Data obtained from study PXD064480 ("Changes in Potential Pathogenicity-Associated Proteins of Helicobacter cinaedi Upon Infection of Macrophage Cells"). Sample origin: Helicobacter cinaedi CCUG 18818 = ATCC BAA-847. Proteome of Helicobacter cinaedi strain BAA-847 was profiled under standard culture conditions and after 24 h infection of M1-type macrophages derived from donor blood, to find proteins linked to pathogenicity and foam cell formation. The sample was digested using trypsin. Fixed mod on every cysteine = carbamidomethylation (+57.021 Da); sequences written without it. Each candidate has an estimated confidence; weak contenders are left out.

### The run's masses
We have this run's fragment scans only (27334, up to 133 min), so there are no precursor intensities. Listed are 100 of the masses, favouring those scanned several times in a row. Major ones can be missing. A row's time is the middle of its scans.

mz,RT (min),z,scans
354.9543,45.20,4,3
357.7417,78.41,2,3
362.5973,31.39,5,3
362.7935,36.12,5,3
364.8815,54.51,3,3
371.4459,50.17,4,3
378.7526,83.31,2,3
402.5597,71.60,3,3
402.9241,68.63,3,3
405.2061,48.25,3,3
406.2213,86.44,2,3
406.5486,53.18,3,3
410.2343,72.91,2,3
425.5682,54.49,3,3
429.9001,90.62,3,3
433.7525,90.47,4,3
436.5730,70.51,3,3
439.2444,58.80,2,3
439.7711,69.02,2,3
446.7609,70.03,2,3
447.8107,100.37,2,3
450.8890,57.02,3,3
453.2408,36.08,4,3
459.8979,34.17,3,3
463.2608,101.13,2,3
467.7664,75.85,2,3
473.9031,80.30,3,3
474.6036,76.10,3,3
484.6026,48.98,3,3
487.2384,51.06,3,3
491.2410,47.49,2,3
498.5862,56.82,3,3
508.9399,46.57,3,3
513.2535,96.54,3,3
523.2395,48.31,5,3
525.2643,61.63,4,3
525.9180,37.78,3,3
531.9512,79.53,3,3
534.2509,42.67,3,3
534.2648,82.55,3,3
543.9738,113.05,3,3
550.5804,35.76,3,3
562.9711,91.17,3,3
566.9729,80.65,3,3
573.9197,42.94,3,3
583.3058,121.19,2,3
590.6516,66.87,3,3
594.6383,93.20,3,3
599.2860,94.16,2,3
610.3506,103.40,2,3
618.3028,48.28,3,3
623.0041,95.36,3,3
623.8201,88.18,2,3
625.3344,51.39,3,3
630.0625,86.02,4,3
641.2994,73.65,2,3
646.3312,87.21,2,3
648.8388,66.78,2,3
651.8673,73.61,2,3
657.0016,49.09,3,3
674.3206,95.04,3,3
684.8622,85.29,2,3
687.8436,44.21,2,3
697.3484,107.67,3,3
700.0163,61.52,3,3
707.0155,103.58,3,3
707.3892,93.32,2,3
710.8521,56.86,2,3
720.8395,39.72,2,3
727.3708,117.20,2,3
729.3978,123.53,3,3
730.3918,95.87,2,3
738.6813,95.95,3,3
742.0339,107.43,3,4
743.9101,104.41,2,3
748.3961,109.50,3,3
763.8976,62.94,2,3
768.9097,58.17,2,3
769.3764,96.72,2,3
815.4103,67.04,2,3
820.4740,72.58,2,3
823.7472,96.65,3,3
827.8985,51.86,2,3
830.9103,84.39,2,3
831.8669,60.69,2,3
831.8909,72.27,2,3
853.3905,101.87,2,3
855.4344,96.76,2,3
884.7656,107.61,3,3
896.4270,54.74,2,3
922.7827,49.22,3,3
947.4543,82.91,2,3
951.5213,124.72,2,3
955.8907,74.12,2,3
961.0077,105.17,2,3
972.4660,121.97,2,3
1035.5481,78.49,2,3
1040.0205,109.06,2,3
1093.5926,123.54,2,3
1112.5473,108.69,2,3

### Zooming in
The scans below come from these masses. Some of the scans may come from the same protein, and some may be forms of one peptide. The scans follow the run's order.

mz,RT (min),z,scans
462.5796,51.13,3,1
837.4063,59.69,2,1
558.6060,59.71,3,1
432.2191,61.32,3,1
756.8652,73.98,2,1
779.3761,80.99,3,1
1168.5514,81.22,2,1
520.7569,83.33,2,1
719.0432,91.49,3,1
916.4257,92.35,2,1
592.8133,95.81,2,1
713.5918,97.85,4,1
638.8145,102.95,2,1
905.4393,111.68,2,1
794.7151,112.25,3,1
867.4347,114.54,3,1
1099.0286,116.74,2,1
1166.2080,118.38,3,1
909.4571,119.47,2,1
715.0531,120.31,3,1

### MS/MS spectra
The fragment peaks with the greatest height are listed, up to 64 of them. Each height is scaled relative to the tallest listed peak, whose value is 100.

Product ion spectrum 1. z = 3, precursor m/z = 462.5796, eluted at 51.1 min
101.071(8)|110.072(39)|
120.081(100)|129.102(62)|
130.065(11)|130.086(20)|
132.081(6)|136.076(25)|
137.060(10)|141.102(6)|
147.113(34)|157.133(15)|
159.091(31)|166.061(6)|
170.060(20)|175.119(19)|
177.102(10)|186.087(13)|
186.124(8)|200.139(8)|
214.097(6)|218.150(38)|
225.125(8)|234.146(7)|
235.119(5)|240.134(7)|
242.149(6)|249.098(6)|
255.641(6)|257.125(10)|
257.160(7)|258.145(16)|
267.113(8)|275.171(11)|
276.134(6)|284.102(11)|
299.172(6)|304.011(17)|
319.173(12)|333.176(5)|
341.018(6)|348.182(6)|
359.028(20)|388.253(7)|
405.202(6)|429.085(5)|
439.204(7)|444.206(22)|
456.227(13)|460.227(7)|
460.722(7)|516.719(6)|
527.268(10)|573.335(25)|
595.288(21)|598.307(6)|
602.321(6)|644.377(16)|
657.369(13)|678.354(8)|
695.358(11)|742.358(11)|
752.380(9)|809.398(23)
Explained peaks:
m/z 147.113: y1
m/z 275.171: y2
m/z 388.253: y3
m/z 573.335: y5
m/z 644.377: y6
m/z 276.134: b2
m/z 439.204: b3
m/z 595.288: b5
m/z 742.358: b6
m/z 129.102: y1-H2O
m/z 130.086: y1-NH3
m/z 257.160: y2-H2O
m/z 258.145: y2-NH3
m/z 257.125: AGQ internal
m/z 299.172: GQI internal
m/z 101.071: immonium Q
m/z 120.081: immonium F
m/z 136.076: immonium Y
ID: KM[Oxidation]YVGFAGQIQK
Chance of being right: 99%
Protein: Bis(5'-nucleosyl)-tetraphosphatase (HCBAA847_0284, A0AAI8MLI3)

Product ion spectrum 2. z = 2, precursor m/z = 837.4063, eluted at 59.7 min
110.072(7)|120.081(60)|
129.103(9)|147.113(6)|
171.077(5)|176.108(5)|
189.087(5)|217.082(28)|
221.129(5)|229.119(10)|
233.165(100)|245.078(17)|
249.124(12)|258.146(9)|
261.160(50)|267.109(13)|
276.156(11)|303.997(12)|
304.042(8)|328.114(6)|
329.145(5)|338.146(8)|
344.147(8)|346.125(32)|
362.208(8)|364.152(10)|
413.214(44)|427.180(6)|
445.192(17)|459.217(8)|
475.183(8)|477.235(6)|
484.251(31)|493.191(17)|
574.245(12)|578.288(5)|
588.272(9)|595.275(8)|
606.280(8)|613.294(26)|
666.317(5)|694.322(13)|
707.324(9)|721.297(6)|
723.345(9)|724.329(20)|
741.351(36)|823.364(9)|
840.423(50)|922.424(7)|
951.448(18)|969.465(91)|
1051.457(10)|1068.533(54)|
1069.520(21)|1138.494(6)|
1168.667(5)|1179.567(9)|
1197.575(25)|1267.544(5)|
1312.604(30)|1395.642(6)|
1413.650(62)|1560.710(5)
Explained peaks:
m/z 147.113: y1
m/z 276.156: y2
m/z 413.214: y3
m/z 484.251: y4
m/z 613.294: y5
m/z 741.351: y6
m/z 840.423: y7
m/z 969.465: y8
m/z 1068.533: y9
m/z 1197.575: y10
m/z 1312.604: y11
m/z 1413.650: y12
m/z 707.324: y12^2
m/z 1560.710: y13
m/z 261.160: b2
m/z 362.208: b3
m/z 477.235: b4
m/z 606.280: b5
m/z 129.103: y1-H2O
m/z 258.146: y2-H2O
m/z 723.345: y6-H2O
m/z 724.329: y6-NH3
m/z 951.448: y8-H2O
m/z 1179.567: y10-H2O
m/z 1395.642: y12-H2O
m/z 588.272: b5-H2O
m/z 233.165: a2
m/z 189.087: TD-CO internal
m/z 217.082: TD internal
m/z 221.129: FT-CO internal
m/z 229.119: EV internal
m/z 245.078: DE internal
m/z 249.124: FT internal
m/z 267.109: HE internal
m/z 328.114: TDE-H2O internal
m/z 329.145: QEA internal
m/z 338.146: EAH internal
m/z 344.147: DEV internal
m/z 346.125: TDE internal
m/z 364.152: FTD internal
m/z 445.192: TDEV internal
m/z 493.191: FTDE internal
m/z 110.072: immonium H
m/z 120.081: immonium F
ID: IFTDEVEVQEAHEK
Chance of being right: 99%
Protein: Methyltransferase domain protein (HCCG_01144, A0ABN0BAG3)

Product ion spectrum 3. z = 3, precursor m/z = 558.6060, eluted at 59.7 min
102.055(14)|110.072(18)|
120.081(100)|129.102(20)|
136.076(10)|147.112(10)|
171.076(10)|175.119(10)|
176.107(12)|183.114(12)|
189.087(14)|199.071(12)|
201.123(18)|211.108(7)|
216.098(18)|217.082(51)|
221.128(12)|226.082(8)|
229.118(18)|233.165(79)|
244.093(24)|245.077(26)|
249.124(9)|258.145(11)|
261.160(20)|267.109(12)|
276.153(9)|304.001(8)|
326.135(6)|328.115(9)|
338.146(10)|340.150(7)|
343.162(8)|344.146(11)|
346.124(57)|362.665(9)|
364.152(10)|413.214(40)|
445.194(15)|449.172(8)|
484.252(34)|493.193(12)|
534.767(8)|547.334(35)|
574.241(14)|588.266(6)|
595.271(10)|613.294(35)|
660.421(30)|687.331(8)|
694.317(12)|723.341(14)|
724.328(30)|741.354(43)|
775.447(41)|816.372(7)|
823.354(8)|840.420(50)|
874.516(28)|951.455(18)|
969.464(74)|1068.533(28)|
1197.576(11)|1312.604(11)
The same neutral mass as scan 2, in a different charge state and at about the same time. The peaks in common include that scan's y4, y5, y6, y7, y8, y9, y10 and y11.
Explained peaks:
m/z 147.112: y1
m/z 276.153: y2
m/z 413.214: y3
m/z 484.252: y4
m/z 613.294: y5
m/z 741.354: y6
m/z 840.420: y7
m/z 969.464: y8
m/z 1068.533: y9
m/z 534.767: y9^2
m/z 1197.576: y10
m/z 1312.604: y11
m/z 261.160: b2
m/z 129.102: y1-H2O
m/z 258.145: y2-H2O
m/z 723.341: y6-H2O
m/z 724.328: y6-NH3
m/z 362.665: y6-NH3^2
m/z 951.455: y8-H2O
m/z 588.266: b5-H2O
m/z 687.331: b6-H2O
m/z 816.372: b7-H2O
m/z 233.165: a2
m/z 189.087: TD-CO internal
m/z 199.071: TD-H2O internal
m/z 201.123: EV-CO internal
m/z 211.108: EV-H2O internal
m/z 217.082: TD internal
m/z 221.128: FT-CO internal
m/z 229.118: EV internal
m/z 245.077: DE internal
m/z 249.124: FT internal
m/z 267.109: HE internal
m/z 326.135: DEV-H2O internal
m/z 328.115: TDE-H2O internal
m/z 338.146: EAH internal
m/z 344.146: DEV internal
m/z 346.124: TDE internal
m/z 364.152: FTD internal
m/z 445.194: TDEV internal
m/z 493.193: FTDE internal
m/z 102.055: immonium E
m/z 110.072: immonium H
m/z 120.081: immonium F
ID: IFTDEVEVQEAHEK
Chance of being right: 99%
Protein: Methyltransferase domain protein (HCCG_01144, A0ABN0BAG3)

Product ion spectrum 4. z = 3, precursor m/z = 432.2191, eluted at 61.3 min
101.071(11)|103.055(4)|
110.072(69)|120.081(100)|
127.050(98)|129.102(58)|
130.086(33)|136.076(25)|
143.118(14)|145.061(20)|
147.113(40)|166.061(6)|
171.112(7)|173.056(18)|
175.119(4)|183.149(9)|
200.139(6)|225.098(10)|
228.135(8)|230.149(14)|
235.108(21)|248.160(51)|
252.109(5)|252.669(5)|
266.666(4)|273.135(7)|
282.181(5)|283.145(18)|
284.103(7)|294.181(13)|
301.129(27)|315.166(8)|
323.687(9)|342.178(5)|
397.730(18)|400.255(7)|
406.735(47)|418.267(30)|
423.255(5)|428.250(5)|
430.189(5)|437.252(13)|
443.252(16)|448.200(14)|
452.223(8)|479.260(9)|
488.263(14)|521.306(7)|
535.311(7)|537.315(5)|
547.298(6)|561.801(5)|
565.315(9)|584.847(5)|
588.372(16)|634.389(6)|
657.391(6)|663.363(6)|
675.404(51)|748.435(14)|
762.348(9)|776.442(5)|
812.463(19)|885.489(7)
Explained peaks:
m/z 147.113: y1
m/z 248.160: y2
m/z 418.267: y4
m/z 588.372: y6
m/z 675.404: y7
m/z 812.463: y8
m/z 406.735: y8^2
m/z 488.263: y9^2
m/z 561.801: y10^2
m/z 173.056: b2
m/z 129.102: y1-H2O
m/z 130.086: y1-NH3
m/z 230.149: y2-H2O
m/z 400.255: y4-H2O
m/z 657.391: y7-H2O
m/z 397.730: y8-H2O^2
m/z 479.260: y9-H2O^2
m/z 430.189: b8-H2O^2
m/z 145.061: a2
m/z 143.118: GI-CO internal
m/z 171.112: GI internal
m/z 225.098: HS internal
m/z 228.135: GIG internal
m/z 273.135: YH-CO internal
m/z 301.129: YH internal
m/z 315.166: SGIG internal
m/z 448.200: FYH internal
m/z 110.072: immonium H
m/z 120.081: immonium F
m/z 136.076: immonium Y
ID: GDFYHSGIGITK
Chance of being right: 99%
Protein: Methyltransferase domain protein (HCCG_01144, A0ABN0BAG3)
Probably mixed in: KVALHNINLFK (3+), giving y2 294.181, y4 521.306, y5 634.389, y6 748.435, y7 885.489

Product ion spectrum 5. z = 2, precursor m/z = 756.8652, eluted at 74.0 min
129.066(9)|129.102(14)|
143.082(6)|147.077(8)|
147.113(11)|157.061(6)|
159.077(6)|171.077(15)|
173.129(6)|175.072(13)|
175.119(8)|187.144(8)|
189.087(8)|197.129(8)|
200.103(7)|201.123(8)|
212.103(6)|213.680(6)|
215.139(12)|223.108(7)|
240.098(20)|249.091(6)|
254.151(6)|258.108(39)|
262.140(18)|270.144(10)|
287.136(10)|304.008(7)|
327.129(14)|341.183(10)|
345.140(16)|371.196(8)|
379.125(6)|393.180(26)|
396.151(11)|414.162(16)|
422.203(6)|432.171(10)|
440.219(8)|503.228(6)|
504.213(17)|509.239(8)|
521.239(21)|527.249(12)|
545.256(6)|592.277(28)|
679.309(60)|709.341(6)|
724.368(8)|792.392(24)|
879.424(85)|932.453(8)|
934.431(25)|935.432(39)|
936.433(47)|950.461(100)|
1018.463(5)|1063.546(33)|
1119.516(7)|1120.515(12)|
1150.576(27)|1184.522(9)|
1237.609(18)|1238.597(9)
Explained peaks:
m/z 147.113: y1
m/z 262.140: y2
m/z 393.180: y3
m/z 521.239: y4
m/z 592.277: y5
m/z 679.309: y6
m/z 792.392: y7
m/z 879.424: y8
m/z 440.219: y8^2
m/z 950.461: y9
m/z 1063.546: y10
m/z 1150.576: y11
m/z 1237.609: y12
m/z 175.072: b2
m/z 129.102: y1-H2O
m/z 503.228: y4-H2O
m/z 504.213: y4-NH3
m/z 932.453: y9-H2O
m/z 157.061: b2-H2O
m/z 258.108: b3-H2O
m/z 345.140: b4-H2O
m/z 432.171: b5-H2O
m/z 545.256: b6-H2O
m/z 147.077: a2
m/z 159.077: AS internal
m/z 171.077: ST-H2O internal
m/z 173.129: SL-CO internal
m/z 189.087: ST internal
m/z 200.103: AQ internal
m/z 201.123: SL internal
m/z 287.136: SAQ internal
ID: SSTSSLASLSAQMDK
Chance of being right: 99%
Protein: ABC transporter substrate binding protein (HCBAA847_2357, A0AAI8ML67)

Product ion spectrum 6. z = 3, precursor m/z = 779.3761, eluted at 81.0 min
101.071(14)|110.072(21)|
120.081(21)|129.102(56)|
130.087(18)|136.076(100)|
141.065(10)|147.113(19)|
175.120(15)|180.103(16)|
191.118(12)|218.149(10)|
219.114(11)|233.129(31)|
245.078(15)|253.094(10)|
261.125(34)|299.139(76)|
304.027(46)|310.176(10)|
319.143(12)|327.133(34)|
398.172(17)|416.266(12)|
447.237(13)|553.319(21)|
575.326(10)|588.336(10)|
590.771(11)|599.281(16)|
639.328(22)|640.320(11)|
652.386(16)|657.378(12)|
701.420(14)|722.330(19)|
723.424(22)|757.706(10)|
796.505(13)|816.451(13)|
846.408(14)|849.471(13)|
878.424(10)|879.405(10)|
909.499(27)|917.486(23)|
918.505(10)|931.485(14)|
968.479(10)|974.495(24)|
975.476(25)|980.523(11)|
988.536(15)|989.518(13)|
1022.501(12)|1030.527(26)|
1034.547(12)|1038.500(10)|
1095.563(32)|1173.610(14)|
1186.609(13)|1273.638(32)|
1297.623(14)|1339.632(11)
Explained peaks:
m/z 147.113: y1
m/z 310.176: y2
m/z 447.237: y3
m/z 657.378: y5
m/z 1030.527: y9
m/z 1186.609: y11
m/z 1273.638: y12
m/z 327.133: b2
m/z 398.172: b3
m/z 129.102: y1-H2O
m/z 130.087: y1-NH3
m/z 879.405: y17-NH3^2
m/z 299.139: a2
m/z 110.072: immonium H
m/z 136.076: immonium Y
ID: YYAYSADEVSGVGTNTPIHYK picked at isotope +1
Chance of being right: 90%
Protein: ABC transporter substrate binding protein (HCBAA847_2357, A0AAI8ML67)

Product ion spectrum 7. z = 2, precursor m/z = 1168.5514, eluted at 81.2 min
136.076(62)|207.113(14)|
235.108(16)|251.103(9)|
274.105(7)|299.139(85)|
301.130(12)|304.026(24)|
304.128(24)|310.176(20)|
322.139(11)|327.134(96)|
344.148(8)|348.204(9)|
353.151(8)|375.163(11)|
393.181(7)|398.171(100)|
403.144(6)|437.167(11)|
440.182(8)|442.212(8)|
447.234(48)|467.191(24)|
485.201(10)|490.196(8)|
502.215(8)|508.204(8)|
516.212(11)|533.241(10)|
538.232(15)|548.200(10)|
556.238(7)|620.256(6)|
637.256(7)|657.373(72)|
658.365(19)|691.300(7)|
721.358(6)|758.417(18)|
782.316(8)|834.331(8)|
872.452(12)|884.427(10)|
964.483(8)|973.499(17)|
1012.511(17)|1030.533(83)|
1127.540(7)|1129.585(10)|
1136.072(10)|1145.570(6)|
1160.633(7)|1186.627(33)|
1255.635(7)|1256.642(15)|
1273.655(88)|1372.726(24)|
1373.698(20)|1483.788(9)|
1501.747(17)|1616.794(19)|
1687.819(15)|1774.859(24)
Explained peaks:
m/z 310.176: y2
m/z 447.234: y3
m/z 657.373: y5
m/z 758.417: y6
m/z 872.452: y7
m/z 973.499: y8
m/z 1030.533: y9
m/z 1129.585: y10
m/z 1186.627: y11
m/z 1273.655: y12
m/z 1372.726: y13
m/z 1501.747: y14
m/z 1616.794: y15
m/z 1687.819: y16
m/z 1774.859: y17
m/z 327.134: b2
m/z 398.171: b3
m/z 834.331: b7
m/z 1012.511: y9-H2O
m/z 1255.635: y12-H2O
m/z 1256.642: y12-NH3
m/z 299.139: a2
m/z 207.113: YA-CO internal
m/z 235.108: YA internal
m/z 251.103: YS internal
m/z 274.105: SAD internal
m/z 301.130: HY internal
m/z 304.128: AYS-H2O internal
m/z 322.139: AYS internal
m/z 348.204: PIH internal
m/z 403.144: SADE internal
m/z 437.167: YSAD internal
m/z 485.201: YAYS internal
m/z 136.076: immonium Y
ID: YYAYSADEVSGVGTNTPIHYK picked at isotope +1
Chance of being right: 99%
Protein: ABC transporter substrate binding protein (HCBAA847_2357, A0AAI8ML67)

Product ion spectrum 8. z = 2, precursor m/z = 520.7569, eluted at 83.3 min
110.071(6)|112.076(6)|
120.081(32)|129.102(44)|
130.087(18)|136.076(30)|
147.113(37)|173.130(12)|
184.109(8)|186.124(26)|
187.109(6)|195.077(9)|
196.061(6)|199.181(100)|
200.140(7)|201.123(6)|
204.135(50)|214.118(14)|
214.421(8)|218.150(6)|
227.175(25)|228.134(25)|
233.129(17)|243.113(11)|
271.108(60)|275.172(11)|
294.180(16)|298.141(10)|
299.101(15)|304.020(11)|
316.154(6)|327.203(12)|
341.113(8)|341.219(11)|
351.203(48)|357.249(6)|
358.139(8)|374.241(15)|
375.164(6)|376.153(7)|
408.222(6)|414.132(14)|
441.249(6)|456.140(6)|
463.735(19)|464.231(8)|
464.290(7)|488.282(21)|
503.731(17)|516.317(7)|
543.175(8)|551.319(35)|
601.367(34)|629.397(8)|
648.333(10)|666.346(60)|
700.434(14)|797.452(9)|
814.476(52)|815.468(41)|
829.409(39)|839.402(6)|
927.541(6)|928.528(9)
Explained peaks:
m/z 147.113: y1
m/z 204.135: y2
m/z 351.203: y3
m/z 464.290: y4
m/z 551.319: y5
m/z 666.346: y6
m/z 829.409: y7
m/z 463.735: y8^2
m/z 375.164: b3
m/z 129.102: y1-H2O
m/z 130.087: y1-NH3
m/z 186.124: y2-H2O
m/z 187.109: y2-NH3
m/z 648.333: y6-H2O
m/z 195.077: b2-NH3
m/z 358.139: b3-NH3
m/z 184.109: a2
m/z 376.153: PYD internal
m/z 120.081: immonium F
m/z 136.076: immonium Y
ID: NPYDSLFGK
Chance of being right: 99%
Protein: ABC transporter substrate binding protein (HCBAA847_2357, A0AAI8ML67)

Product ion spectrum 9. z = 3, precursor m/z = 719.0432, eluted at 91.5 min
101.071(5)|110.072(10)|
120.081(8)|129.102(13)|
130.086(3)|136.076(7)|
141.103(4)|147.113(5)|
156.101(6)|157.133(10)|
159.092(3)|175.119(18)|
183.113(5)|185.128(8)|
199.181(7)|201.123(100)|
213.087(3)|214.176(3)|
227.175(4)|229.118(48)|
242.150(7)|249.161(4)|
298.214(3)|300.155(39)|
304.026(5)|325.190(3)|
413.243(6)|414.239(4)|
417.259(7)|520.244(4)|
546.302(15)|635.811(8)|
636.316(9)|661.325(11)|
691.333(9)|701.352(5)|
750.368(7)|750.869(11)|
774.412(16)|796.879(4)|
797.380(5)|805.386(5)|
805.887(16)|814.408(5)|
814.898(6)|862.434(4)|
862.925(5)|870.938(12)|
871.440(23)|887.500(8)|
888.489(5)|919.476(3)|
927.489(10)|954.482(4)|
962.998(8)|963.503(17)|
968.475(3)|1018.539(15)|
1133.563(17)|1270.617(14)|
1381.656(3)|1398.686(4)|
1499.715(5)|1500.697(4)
Explained peaks: -
ID: not identified

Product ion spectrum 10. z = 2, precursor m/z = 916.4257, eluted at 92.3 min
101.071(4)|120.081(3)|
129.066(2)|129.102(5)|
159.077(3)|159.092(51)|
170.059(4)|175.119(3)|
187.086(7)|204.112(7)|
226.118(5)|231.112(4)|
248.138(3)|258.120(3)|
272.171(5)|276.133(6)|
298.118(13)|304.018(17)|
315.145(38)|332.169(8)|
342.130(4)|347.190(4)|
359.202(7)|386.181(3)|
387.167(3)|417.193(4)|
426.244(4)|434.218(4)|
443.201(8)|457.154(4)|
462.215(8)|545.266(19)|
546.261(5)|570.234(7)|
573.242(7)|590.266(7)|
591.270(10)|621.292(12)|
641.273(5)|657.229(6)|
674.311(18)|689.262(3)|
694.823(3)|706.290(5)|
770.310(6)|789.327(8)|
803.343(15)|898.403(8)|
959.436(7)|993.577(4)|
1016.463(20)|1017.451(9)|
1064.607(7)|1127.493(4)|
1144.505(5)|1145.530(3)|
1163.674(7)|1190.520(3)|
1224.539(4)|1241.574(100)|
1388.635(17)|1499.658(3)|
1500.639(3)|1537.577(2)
Explained peaks:
m/z 175.119: y1
m/z 272.171: y2
m/z 359.202: y3
m/z 545.266: y5
m/z 674.311: y6
m/z 789.327: y7
m/z 959.436: y9
m/z 1016.463: y10
m/z 1144.505: y11
m/z 1241.574: y12
m/z 621.292: y12^2
m/z 1388.635: y13
m/z 694.823: y13^2
m/z 129.066: b2
m/z 315.145: b3
m/z 443.201: b4
m/z 590.266: b5
m/z 1127.493: y11-NH3
m/z 1224.539: y12-NH3
m/z 1499.658: y14-NH3
m/z 573.242: b5-NH3
m/z 101.071: a2
m/z 226.118: PQ internal
m/z 248.138: QF-CO internal
m/z 276.133: QF internal
m/z 386.181: AWQ internal
m/z 462.215: WQF internal
m/z 120.081: immonium F
m/z 159.092: immonium W
m/z 591.270: b5 M+1
ID: GAWQFPQGGIDEGESPR picked at isotope +1
Chance of being right: 99%
Protein: Bis(5'-nucleosyl)-tetraphosphatase (HCBAA847_0284, A0AAI8MLI3)

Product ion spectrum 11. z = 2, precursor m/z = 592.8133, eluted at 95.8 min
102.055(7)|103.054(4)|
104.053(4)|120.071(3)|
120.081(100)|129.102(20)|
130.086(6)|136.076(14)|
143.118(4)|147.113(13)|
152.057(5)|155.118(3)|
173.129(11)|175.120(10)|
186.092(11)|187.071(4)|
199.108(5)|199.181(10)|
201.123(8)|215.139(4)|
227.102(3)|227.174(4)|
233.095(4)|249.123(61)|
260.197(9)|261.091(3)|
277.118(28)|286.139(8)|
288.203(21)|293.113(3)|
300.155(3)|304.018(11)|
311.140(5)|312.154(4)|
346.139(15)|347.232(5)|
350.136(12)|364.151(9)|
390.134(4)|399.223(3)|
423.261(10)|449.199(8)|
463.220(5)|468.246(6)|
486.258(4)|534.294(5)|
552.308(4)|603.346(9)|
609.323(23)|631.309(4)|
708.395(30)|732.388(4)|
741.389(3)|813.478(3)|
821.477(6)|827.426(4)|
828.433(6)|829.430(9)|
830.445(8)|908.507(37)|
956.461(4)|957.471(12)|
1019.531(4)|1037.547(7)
Explained peaks:
m/z 147.113: y1
m/z 260.197: y2
m/z 423.261: y3
m/z 552.308: y4
m/z 609.323: y5
m/z 708.395: y6
m/z 821.477: y7
m/z 908.507: y8
m/z 1037.547: y9
m/z 277.118: b2
m/z 364.151: b3
m/z 129.102: y1-H2O
m/z 130.086: y1-NH3
m/z 534.294: y4-H2O
m/z 1019.531: y9-H2O
m/z 346.139: b3-H2O
m/z 249.123: a2
m/z 173.129: SI-CO internal
m/z 187.071: GE internal
m/z 201.123: SI internal
m/z 286.139: VGE internal
m/z 293.113: EY internal
m/z 350.136: GEY internal
m/z 399.223: IVGE internal
m/z 463.220: GEYI internal
m/z 102.055: immonium E
m/z 120.081: immonium F
m/z 136.076: immonium Y
ID: FESIVGEYIK
Chance of being right: 99%
Protein: Calcineurin-like phosphoesterase domain-containing protein (HCBAA847_1428, A0AAI8MN65)
Probably mixed in: MEELKAELPESIDLR (3+), giving y1 175.120, b2 261.091, y2 288.203, b3 390.134, y5 603.346, b5 631.309, y6 732.388

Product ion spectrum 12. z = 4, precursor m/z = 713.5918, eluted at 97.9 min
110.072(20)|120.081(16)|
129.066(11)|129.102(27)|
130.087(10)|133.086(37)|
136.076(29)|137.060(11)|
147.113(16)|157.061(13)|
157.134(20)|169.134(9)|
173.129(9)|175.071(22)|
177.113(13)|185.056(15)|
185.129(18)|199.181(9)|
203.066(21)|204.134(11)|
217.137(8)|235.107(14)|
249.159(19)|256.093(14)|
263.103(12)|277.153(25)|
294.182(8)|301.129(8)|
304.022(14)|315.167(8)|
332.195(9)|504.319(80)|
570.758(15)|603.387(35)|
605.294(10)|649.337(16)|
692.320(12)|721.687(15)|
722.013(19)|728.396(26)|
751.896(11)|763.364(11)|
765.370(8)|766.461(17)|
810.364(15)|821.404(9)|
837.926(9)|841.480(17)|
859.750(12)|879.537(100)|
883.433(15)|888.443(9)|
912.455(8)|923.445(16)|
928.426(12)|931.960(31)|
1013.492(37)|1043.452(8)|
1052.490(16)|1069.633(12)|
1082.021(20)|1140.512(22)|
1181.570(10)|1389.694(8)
Explained peaks: -
ID: no confident match

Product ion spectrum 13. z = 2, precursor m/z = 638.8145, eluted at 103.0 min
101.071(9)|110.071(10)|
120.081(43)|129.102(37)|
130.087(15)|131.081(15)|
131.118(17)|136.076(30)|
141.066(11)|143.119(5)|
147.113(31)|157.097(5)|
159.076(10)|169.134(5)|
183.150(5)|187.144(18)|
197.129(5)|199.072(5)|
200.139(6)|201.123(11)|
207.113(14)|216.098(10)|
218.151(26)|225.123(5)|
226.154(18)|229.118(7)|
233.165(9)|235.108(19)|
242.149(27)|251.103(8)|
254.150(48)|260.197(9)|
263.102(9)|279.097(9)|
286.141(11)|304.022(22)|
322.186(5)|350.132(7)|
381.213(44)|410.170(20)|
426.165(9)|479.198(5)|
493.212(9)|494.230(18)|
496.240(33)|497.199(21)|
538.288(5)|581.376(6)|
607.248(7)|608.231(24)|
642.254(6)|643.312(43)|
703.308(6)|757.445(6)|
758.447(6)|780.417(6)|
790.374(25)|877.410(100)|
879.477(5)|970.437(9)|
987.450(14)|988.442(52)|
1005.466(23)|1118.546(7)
Explained peaks:
m/z 147.113: y1
m/z 218.151: y2
m/z 381.213: y3
m/z 496.240: y4
m/z 643.312: y5
m/z 790.374: y6
m/z 877.410: y7
m/z 1005.466: y8
m/z 1118.546: y9
m/z 159.076: b2
m/z 129.102: y1-H2O
m/z 130.087: y1-NH3
m/z 200.139: y2-H2O
m/z 201.123: y2-NH3
m/z 987.450: y8-H2O
m/z 988.442: y8-NH3
m/z 494.230: y8-H2O^2
m/z 141.066: b2-H2O
m/z 254.150: b3-H2O
m/z 131.081: a2
m/z 207.113: SF-CO internal
m/z 216.098: QS internal
m/z 235.108: SF internal
m/z 242.149: IQ internal
m/z 251.103: DY-CO internal
m/z 263.102: FD internal
m/z 279.097: DY internal
m/z 350.132: DYA internal
m/z 410.170: FFD internal
m/z 426.165: FDY internal
m/z 497.199: SFFD internal
m/z 101.071: immonium Q
m/z 120.081: immonium F
m/z 136.076: immonium Y
ID: GTIQSFFDYAK
Chance of being right: 99%
Protein: Methyltransferase domain protein (HCCG_01144, A0ABN0BAG3)

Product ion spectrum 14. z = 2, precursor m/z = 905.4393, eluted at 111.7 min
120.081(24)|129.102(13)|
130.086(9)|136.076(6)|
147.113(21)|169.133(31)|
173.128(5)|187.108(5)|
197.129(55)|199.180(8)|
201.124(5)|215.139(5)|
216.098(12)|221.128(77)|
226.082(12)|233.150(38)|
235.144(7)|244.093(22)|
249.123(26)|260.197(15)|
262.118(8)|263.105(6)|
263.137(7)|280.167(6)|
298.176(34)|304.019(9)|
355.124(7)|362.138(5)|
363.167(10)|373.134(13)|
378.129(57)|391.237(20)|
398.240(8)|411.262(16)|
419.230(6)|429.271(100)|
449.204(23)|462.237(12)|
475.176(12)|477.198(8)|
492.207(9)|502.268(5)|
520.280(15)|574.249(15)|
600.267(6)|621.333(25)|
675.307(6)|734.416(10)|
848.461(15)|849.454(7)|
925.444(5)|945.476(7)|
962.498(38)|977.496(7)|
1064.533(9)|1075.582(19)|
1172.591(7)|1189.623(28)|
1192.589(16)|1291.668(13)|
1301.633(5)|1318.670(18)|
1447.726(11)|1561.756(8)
Explained peaks:
m/z 147.113: y1
m/z 260.197: y2
m/z 391.237: y3
m/z 520.280: y4
m/z 621.333: y5
m/z 734.416: y6
m/z 848.461: y7
m/z 962.498: y8
m/z 1075.582: y9
m/z 1189.623: y10
m/z 1318.670: y11
m/z 1447.726: y12
m/z 1561.756: y13
m/z 249.123: b2
m/z 363.167: b3
m/z 492.207: b4
m/z 129.102: y1-H2O
m/z 130.086: y1-NH3
m/z 502.268: y4-H2O
m/z 945.476: y8-NH3
m/z 1172.591: y10-NH3
m/z 1301.633: y11-NH3
m/z 475.176: b4-NH3
m/z 221.128: a2
m/z 197.129: LT-H2O internal
m/z 215.139: LT internal
m/z 216.098: NE-CO internal
m/z 226.082: NE-H2O internal
m/z 244.093: NE internal
m/z 262.118: FN internal
m/z 355.124: NEE-H2O internal
m/z 362.138: TEM internal
m/z 373.134: NEE internal
m/z 120.081: immonium F
ID: TFNEENLNNLTEMIK
Chance of being right: 99%
Protein: ABC transporter substrate binding protein (HCBAA847_2357, A0AAI8ML67)
Probably mixed in: YVVGVVGASGAVGEEIFR (2+), giving b2 263.137, b4 419.230, y10 1064.533, y12 1192.589, y13 1291.668

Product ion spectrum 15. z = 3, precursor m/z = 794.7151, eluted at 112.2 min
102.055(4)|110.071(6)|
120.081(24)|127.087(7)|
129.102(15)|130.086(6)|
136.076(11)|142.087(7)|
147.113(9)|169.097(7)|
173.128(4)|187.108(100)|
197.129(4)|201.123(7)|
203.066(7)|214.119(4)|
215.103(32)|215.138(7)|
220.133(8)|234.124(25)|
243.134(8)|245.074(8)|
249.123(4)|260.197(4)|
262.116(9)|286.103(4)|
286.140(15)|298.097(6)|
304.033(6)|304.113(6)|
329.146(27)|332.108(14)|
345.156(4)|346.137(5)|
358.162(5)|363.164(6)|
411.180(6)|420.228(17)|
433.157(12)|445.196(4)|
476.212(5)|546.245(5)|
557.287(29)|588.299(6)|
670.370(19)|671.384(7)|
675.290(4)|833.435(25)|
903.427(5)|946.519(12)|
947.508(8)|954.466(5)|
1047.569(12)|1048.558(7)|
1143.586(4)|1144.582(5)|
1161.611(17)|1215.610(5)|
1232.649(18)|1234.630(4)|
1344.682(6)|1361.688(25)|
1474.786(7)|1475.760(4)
Explained peaks:
m/z 147.113: y1
m/z 260.197: y2
m/z 420.228: y3
m/z 557.287: y4
m/z 670.370: y5
m/z 833.435: y6
m/z 946.519: y7
m/z 1047.569: y8
m/z 1161.611: y9
m/z 1232.649: y10
m/z 1361.688: y11
m/z 1474.786: y12
m/z 215.103: b2
m/z 329.146: b3
m/z 476.212: b4
m/z 129.102: y1-H2O
m/z 130.086: y1-NH3
m/z 1144.582: y9-NH3
m/z 1215.610: y10-NH3
m/z 187.108: a2
m/z 197.129: TL-H2O internal
m/z 203.066: SD internal
m/z 214.119: VN internal
m/z 215.138: TL internal
m/z 243.134: EI internal
m/z 249.123: FT internal
m/z 286.103: TSD-H2O internal
m/z 298.097: HC internal
m/z 304.113: TSD internal
m/z 332.108: SDE internal
m/z 345.156: NFT-H2O internal
m/z 358.162: DEI internal
m/z 363.164: NFT internal
m/z 411.180: LHC internal
m/z 433.157: TSDE internal
m/z 445.196: SDEI internal
m/z 102.055: immonium E
m/z 110.071: immonium H
m/z 120.081: immonium F
m/z 136.076: immonium Y
ID: DVNFTSDEIEANTLYLHCLK
Chance of being right: 99%
Protein: Calcineurin-like phosphoesterase domain-containing protein (HCBAA847_1428, A0AAI8MN65)

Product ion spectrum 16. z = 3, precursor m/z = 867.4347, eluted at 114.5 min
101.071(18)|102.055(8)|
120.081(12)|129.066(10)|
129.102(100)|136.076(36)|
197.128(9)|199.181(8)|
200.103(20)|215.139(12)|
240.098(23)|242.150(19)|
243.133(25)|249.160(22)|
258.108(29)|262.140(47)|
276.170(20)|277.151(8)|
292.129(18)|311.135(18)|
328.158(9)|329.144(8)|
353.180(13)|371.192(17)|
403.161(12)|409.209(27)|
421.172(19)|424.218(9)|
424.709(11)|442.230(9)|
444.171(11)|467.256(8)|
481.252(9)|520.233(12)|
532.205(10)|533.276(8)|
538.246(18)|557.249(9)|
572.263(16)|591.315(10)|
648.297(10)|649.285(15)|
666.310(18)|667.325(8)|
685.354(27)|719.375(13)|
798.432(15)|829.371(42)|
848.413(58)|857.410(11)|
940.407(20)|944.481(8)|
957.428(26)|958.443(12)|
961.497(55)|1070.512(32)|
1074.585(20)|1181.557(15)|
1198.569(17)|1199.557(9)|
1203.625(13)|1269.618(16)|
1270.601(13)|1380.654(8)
Explained peaks:
m/z 262.140: y2
m/z 409.209: y3
m/z 538.246: y4
m/z 666.310: y5
m/z 829.371: y6
m/z 957.428: y7
m/z 1070.512: y8
m/z 1198.569: y9
m/z 1269.618: y10
m/z 277.151: b2
m/z 591.315: b5
m/z 719.375: b6
m/z 848.413: b7
m/z 424.709: b7^2
m/z 961.497: b8
m/z 481.252: b8^2
m/z 1074.585: b9
m/z 1203.625: b10
m/z 520.233: y4-H2O
m/z 648.297: y5-H2O
m/z 649.285: y5-NH3
m/z 940.407: y7-NH3
m/z 1181.557: y9-NH3
m/z 1380.654: y11-NH3
m/z 944.481: b8-NH3
m/z 249.160: a2
m/z 200.103: AQ internal
m/z 215.139: EI-CO internal
m/z 240.098: QE-H2O internal
m/z 242.150: QL internal
m/z 243.133: EI internal
m/z 258.108: QE internal
m/z 276.170: FK internal
m/z 292.129: QY internal
m/z 311.135: AQE-H2O internal
m/z 328.158: QAQ internal
m/z 329.144: AQE internal
m/z 353.180: QEI-H2O internal
m/z 371.192: QEI internal
m/z 403.161: YQE-H2O internal
m/z 421.172: YQE internal
m/z 442.230: AQEI internal
m/z 444.171: DAQE internal
m/z 101.071: immonium Q
m/z 102.055: immonium E
m/z 120.081: immonium F
m/z 136.076: immonium Y
ID: YLKDAQEILEQAQLQYQEFKD
Chance of being right: 99%
Protein: Exodeoxyribonuclease VII small subunit (HCBAA847_0166, A0AAI8QFB1)

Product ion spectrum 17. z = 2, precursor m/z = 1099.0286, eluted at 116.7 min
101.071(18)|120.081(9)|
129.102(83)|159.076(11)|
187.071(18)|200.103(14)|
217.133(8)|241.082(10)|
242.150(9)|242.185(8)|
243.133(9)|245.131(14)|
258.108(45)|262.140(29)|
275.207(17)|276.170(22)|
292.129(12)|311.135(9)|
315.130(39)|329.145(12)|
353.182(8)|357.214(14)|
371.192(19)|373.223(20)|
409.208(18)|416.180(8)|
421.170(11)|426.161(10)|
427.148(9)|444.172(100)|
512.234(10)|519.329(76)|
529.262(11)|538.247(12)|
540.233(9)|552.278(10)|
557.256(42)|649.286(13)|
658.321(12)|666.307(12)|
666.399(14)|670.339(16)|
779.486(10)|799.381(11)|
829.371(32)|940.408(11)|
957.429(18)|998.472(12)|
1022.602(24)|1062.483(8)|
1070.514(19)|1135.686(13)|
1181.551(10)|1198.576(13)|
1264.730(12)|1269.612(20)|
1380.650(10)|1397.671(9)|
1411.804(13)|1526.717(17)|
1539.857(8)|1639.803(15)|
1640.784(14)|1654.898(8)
Explained peaks:
m/z 262.140: y2
m/z 409.208: y3
m/z 538.247: y4
m/z 666.307: y5
m/z 829.371: y6
m/z 957.429: y7
m/z 1070.514: y8
m/z 1198.576: y9
m/z 1269.612: y10
m/z 1397.671: y11
m/z 1526.717: y12
m/z 1639.803: y13
m/z 187.071: b2
m/z 315.130: b3
m/z 444.172: b4
m/z 557.256: b5
m/z 670.339: b6
m/z 799.381: b7
m/z 998.472: b9
m/z 649.286: y5-NH3
m/z 940.408: y7-NH3
m/z 1181.551: y9-NH3
m/z 1380.650: y11-NH3
m/z 426.161: b4-H2O
m/z 427.148: b4-NH3
m/z 540.233: b5-NH3
m/z 1640.784: b14-H2O
m/z 159.076: a2
m/z 416.180: a4
m/z 529.262: a5
m/z 200.103: AQ internal
m/z 242.150: QL internal
m/z 243.133: EI internal
m/z 258.108: QE internal
m/z 276.170: FK internal
m/z 292.129: QY internal
m/z 311.135: AQE-H2O internal
m/z 329.145: AQE internal
m/z 353.182: QEI-H2O internal
m/z 371.192: QEI internal
m/z 421.170: YQE internal
m/z 101.071: immonium Q
m/z 120.081: immonium F
ID: DAQEILEQAQLQYQEFKD picked at isotope +1
Chance of being right: 99%
Protein: Exodeoxyribonuclease VII small subunit (HCBAA847_0166, A0AAI8QFB1)

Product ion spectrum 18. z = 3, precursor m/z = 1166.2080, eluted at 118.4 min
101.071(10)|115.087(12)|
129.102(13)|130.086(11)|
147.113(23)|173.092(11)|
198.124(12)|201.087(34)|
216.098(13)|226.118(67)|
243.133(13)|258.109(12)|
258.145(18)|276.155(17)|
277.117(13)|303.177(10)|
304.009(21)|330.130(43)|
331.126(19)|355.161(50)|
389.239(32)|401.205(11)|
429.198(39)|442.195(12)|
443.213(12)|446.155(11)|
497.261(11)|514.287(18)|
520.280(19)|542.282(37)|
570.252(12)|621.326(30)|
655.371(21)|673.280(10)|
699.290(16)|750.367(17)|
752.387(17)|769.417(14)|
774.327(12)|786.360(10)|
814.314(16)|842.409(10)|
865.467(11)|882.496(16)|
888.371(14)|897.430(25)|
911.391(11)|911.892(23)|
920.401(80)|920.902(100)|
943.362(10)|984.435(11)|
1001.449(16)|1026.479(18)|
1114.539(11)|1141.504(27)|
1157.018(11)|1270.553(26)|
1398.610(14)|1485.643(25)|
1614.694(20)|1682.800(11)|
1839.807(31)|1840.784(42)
Explained peaks:
m/z 147.113: y1
m/z 276.155: y2
m/z 389.239: y3
m/z 520.280: y4
m/z 621.326: y5
m/z 750.367: y6
m/z 897.430: y7
m/z 1026.479: y8
m/z 1141.504: y9
m/z 1270.553: y10
m/z 1398.610: y11
m/z 1485.643: y12
m/z 1614.694: y13
m/z 1839.807: y15
m/z 920.401: y15^2
m/z 201.087: b2
m/z 330.130: b3
m/z 429.198: b4
m/z 542.282: b5
m/z 655.371: b6
m/z 769.417: b7
m/z 882.496: b8
m/z 129.102: y1-H2O
m/z 130.086: y1-NH3
m/z 258.145: y2-H2O
m/z 911.391: y15-H2O^2
m/z 911.892: y15-NH3^2
m/z 752.387: b7-NH3
m/z 865.467: b8-NH3
m/z 173.092: a2
m/z 401.205: a4
m/z 514.287: a5
m/z 198.124: PQ-CO internal
m/z 216.098: SQ internal
m/z 226.118: PQ internal
m/z 243.133: LE internal
m/z 258.109: QE internal
m/z 277.117: EF internal
m/z 331.126: DSQ internal
m/z 355.161: PQE internal
m/z 442.195: PQES internal
m/z 446.155: DSQD internal
m/z 570.252: PQESQ internal
m/z 699.290: PQESQE internal
m/z 101.071: immonium Q
m/z 920.902: y15^2 M+1
ID: AEEVLLNLDSQDSQIPQESQEDEFETMLEK picked at isotope +2
Chance of being right: 98%
Protein: Exodeoxyribonuclease VII small subunit (HCBAA847_0166, A0AAI8QFB1)

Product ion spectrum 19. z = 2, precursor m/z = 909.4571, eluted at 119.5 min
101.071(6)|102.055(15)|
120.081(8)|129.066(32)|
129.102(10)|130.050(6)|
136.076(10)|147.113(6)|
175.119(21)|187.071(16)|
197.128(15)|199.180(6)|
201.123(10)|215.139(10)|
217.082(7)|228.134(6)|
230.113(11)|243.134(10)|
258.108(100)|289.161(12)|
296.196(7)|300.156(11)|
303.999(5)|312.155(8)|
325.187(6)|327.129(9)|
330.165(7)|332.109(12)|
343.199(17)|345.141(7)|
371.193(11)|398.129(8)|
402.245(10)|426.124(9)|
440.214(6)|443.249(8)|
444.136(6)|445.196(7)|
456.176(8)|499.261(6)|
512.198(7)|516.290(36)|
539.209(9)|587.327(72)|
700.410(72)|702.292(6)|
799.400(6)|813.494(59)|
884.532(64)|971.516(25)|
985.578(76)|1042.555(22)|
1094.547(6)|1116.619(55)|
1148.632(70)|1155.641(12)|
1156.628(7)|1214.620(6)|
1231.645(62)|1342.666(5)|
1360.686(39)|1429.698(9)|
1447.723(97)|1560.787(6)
Explained peaks:
m/z 175.119: y1
m/z 289.161: y2
m/z 402.245: y3
m/z 516.290: y4
m/z 587.327: y5
m/z 700.410: y6
m/z 813.494: y7
m/z 884.532: y8
m/z 985.578: y9
m/z 1116.619: y10
m/z 1231.645: y11
m/z 1360.686: y12
m/z 1447.723: y13
m/z 129.066: b2
m/z 258.108: b3
m/z 371.193: b4
m/z 702.292: b7
m/z 499.261: y4-NH3
m/z 1214.620: y11-NH3
m/z 1342.666: y12-H2O
m/z 1429.698: y13-H2O
m/z 440.214: b5-H2O
m/z 101.071: a2
m/z 230.113: a3
m/z 343.199: a4
m/z 187.071: GE internal
m/z 201.123: IS internal
m/z 215.139: EI-CO internal
m/z 217.082: SE internal
m/z 228.134: NL internal
m/z 243.134: EI internal
m/z 300.156: GEI internal
m/z 312.155: EIS-H2O internal
m/z 330.165: EIS internal
m/z 332.109: SED internal
m/z 445.196: ISED internal
m/z 102.055: immonium E
ID: AGEISEDMTALLANLNR
Chance of being right: 99%
Protein: ABC transporter substrate binding protein (HCBAA847_2357, A0AAI8ML67)

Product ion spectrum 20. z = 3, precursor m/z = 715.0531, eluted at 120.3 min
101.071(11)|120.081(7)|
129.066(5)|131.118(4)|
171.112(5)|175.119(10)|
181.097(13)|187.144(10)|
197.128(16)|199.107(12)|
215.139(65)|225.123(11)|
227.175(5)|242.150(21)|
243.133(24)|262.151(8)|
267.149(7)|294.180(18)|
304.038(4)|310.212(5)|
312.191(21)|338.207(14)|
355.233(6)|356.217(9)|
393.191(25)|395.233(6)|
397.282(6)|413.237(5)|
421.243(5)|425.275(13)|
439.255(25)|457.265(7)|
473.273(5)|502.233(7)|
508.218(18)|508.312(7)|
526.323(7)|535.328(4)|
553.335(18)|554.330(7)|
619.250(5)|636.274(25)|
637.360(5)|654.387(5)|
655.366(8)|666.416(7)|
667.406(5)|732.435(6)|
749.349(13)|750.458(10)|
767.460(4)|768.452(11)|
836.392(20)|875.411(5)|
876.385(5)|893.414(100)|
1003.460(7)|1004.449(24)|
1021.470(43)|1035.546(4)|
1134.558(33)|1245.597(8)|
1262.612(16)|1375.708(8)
Explained peaks:
m/z 175.119: y1
m/z 262.151: y2
m/z 393.191: y3
m/z 508.218: y4
m/z 636.274: y5
m/z 836.392: y7
m/z 893.414: y8
m/z 1021.470: y9
m/z 1134.558: y10
m/z 1262.612: y11
m/z 1375.708: y12
m/z 243.133: b2
m/z 356.217: b3
m/z 457.265: b4
m/z 655.366: b6
m/z 768.452: b7
m/z 619.250: y5-NH3
m/z 875.411: y8-H2O
m/z 876.385: y8-NH3
m/z 1003.460: y9-H2O
m/z 1004.449: y9-NH3
m/z 502.233: y9-H2O^2
m/z 1245.597: y11-NH3
m/z 225.123: b2-H2O
m/z 338.207: b3-H2O
m/z 439.255: b4-H2O
m/z 637.360: b6-H2O
m/z 215.139: a2
m/z 171.112: TP-CO internal
m/z 181.097: TP-H2O internal
m/z 199.107: TP internal
m/z 227.175: IL internal
m/z 242.150: LQ internal
m/z 294.180: LTP-H2O internal
m/z 312.191: LTP internal
m/z 355.233: LLQ internal
m/z 413.237: LTPT internal
m/z 425.275: ILTP internal
m/z 553.335: PTLLQ internal
m/z 666.416: PTLLQL internal
m/z 101.071: immonium Q
ID: EILTPTLLQLQGSLQDMSR
Chance of being right: 99%
Protein: ABC transporter substrate binding protein (HCBAA847_2357, A0AAI8ML67)

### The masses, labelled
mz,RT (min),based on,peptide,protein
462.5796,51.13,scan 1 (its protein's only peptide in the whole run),KM[Oxidation]YVGFAGQIQK,Bis(5'-nucleosyl)-tetraphosphatase (A0AAI8MLI3) (rests on one peptide)
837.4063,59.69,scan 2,IFTDEVEVQEAHEK,Methyltransferase domain protein (A0ABN0BAG3)
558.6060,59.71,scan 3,IFTDEVEVQEAHEK,Methyltransferase domain protein (A0ABN0BAG3)
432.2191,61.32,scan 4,GDFYHSGIGITK,Methyltransferase domain protein (A0ABN0BAG3)
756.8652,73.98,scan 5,SSTSSLASLSAQMDK,ABC transporter substrate binding protein (A0AAI8ML67)
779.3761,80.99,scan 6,YYAYSADEVSGVGTNTPIHYK picked at isotope +1,ABC transporter substrate binding protein (A0AAI8ML67)
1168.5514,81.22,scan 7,YYAYSADEVSGVGTNTPIHYK picked at isotope +1,ABC transporter substrate binding protein (A0AAI8ML67)
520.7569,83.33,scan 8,NPYDSLFGK,ABC transporter substrate binding protein (A0AAI8ML67)
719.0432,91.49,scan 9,unknown,-
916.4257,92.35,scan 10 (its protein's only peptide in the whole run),GAWQFPQGGIDEGESPR picked at isotope +1,Bis(5'-nucleosyl)-tetraphosphatase (A0AAI8MLI3) (rests on one peptide)
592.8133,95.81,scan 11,FESIVGEYIK,Calcineurin-like phosphoesterase domain-containing protein (A0AAI8MN65)
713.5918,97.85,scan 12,unknown,-
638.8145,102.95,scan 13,GTIQSFFDYAK,Methyltransferase domain protein (A0ABN0BAG3)
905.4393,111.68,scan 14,TFNEENLNNLTEMIK,ABC transporter substrate binding protein (A0AAI8ML67)
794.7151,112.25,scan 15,DVNFTSDEIEANTLYLHCLK,Calcineurin-like phosphoesterase domain-containing protein (A0AAI8MN65)
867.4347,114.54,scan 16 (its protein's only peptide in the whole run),YLKDAQEILEQAQLQYQEFKD,Exodeoxyribonuclease VII small subunit (A0AAI8QFB1) (rests on one peptide)
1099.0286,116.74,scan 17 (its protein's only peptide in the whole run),DAQEILEQAQLQYQEFKD picked at isotope +1,Exodeoxyribonuclease VII small subunit (A0AAI8QFB1) (rests on one peptide)
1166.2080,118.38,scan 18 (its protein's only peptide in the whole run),AEEVLLNLDSQDSQIPQESQEDEFETMLEK picked at isotope +2,Exodeoxyribonuclease VII small subunit (A0AAI8QFB1) (rests on one peptide)
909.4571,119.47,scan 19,AGEISEDMTALLANLNR,ABC transporter substrate binding protein (A0AAI8ML67)
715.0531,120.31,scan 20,EILTPTLLQLQGSLQDMSR,ABC transporter substrate binding protein (A0AAI8ML67)

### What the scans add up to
- Scans 1 and 10: 2 peptides of Bis(5'-nucleosyl)-tetraphosphatase (HCBAA847_0284, A0AAI8MLI3). These scans cover residues 43-59 and 96-107 of its 164 residues.
- Scans 2, 3, 4 and 13: 3 peptides of Methyltransferase domain protein (HCCG_01144, A0ABN0BAG3). These scans cover residues 5-16 and 162-186 of its 228 residues.
- Scans 5, 6, 7, 8, 14, 19 and 20: 6 peptides of ABC transporter substrate binding protein (HCBAA847_2357, A0AAI8ML67). These scans cover residues 41-61, 146-177, 181-195, 206-224 and 239-247 of its 253 residues.
- Scans 11 and 15: 2 peptides of Calcineurin-like phosphoesterase domain-containing protein (HCBAA847_1428, A0AAI8MN65). These scans cover residues 92-101 and 224-243 of its 270 residues.
- Scans 16, 17 and 18: 3 peptides of Exodeoxyribonuclease VII small subunit (HCBAA847_0166, A0AAI8QFB1). These scans cover residues 2-31 and 59-79 of its 79 residues.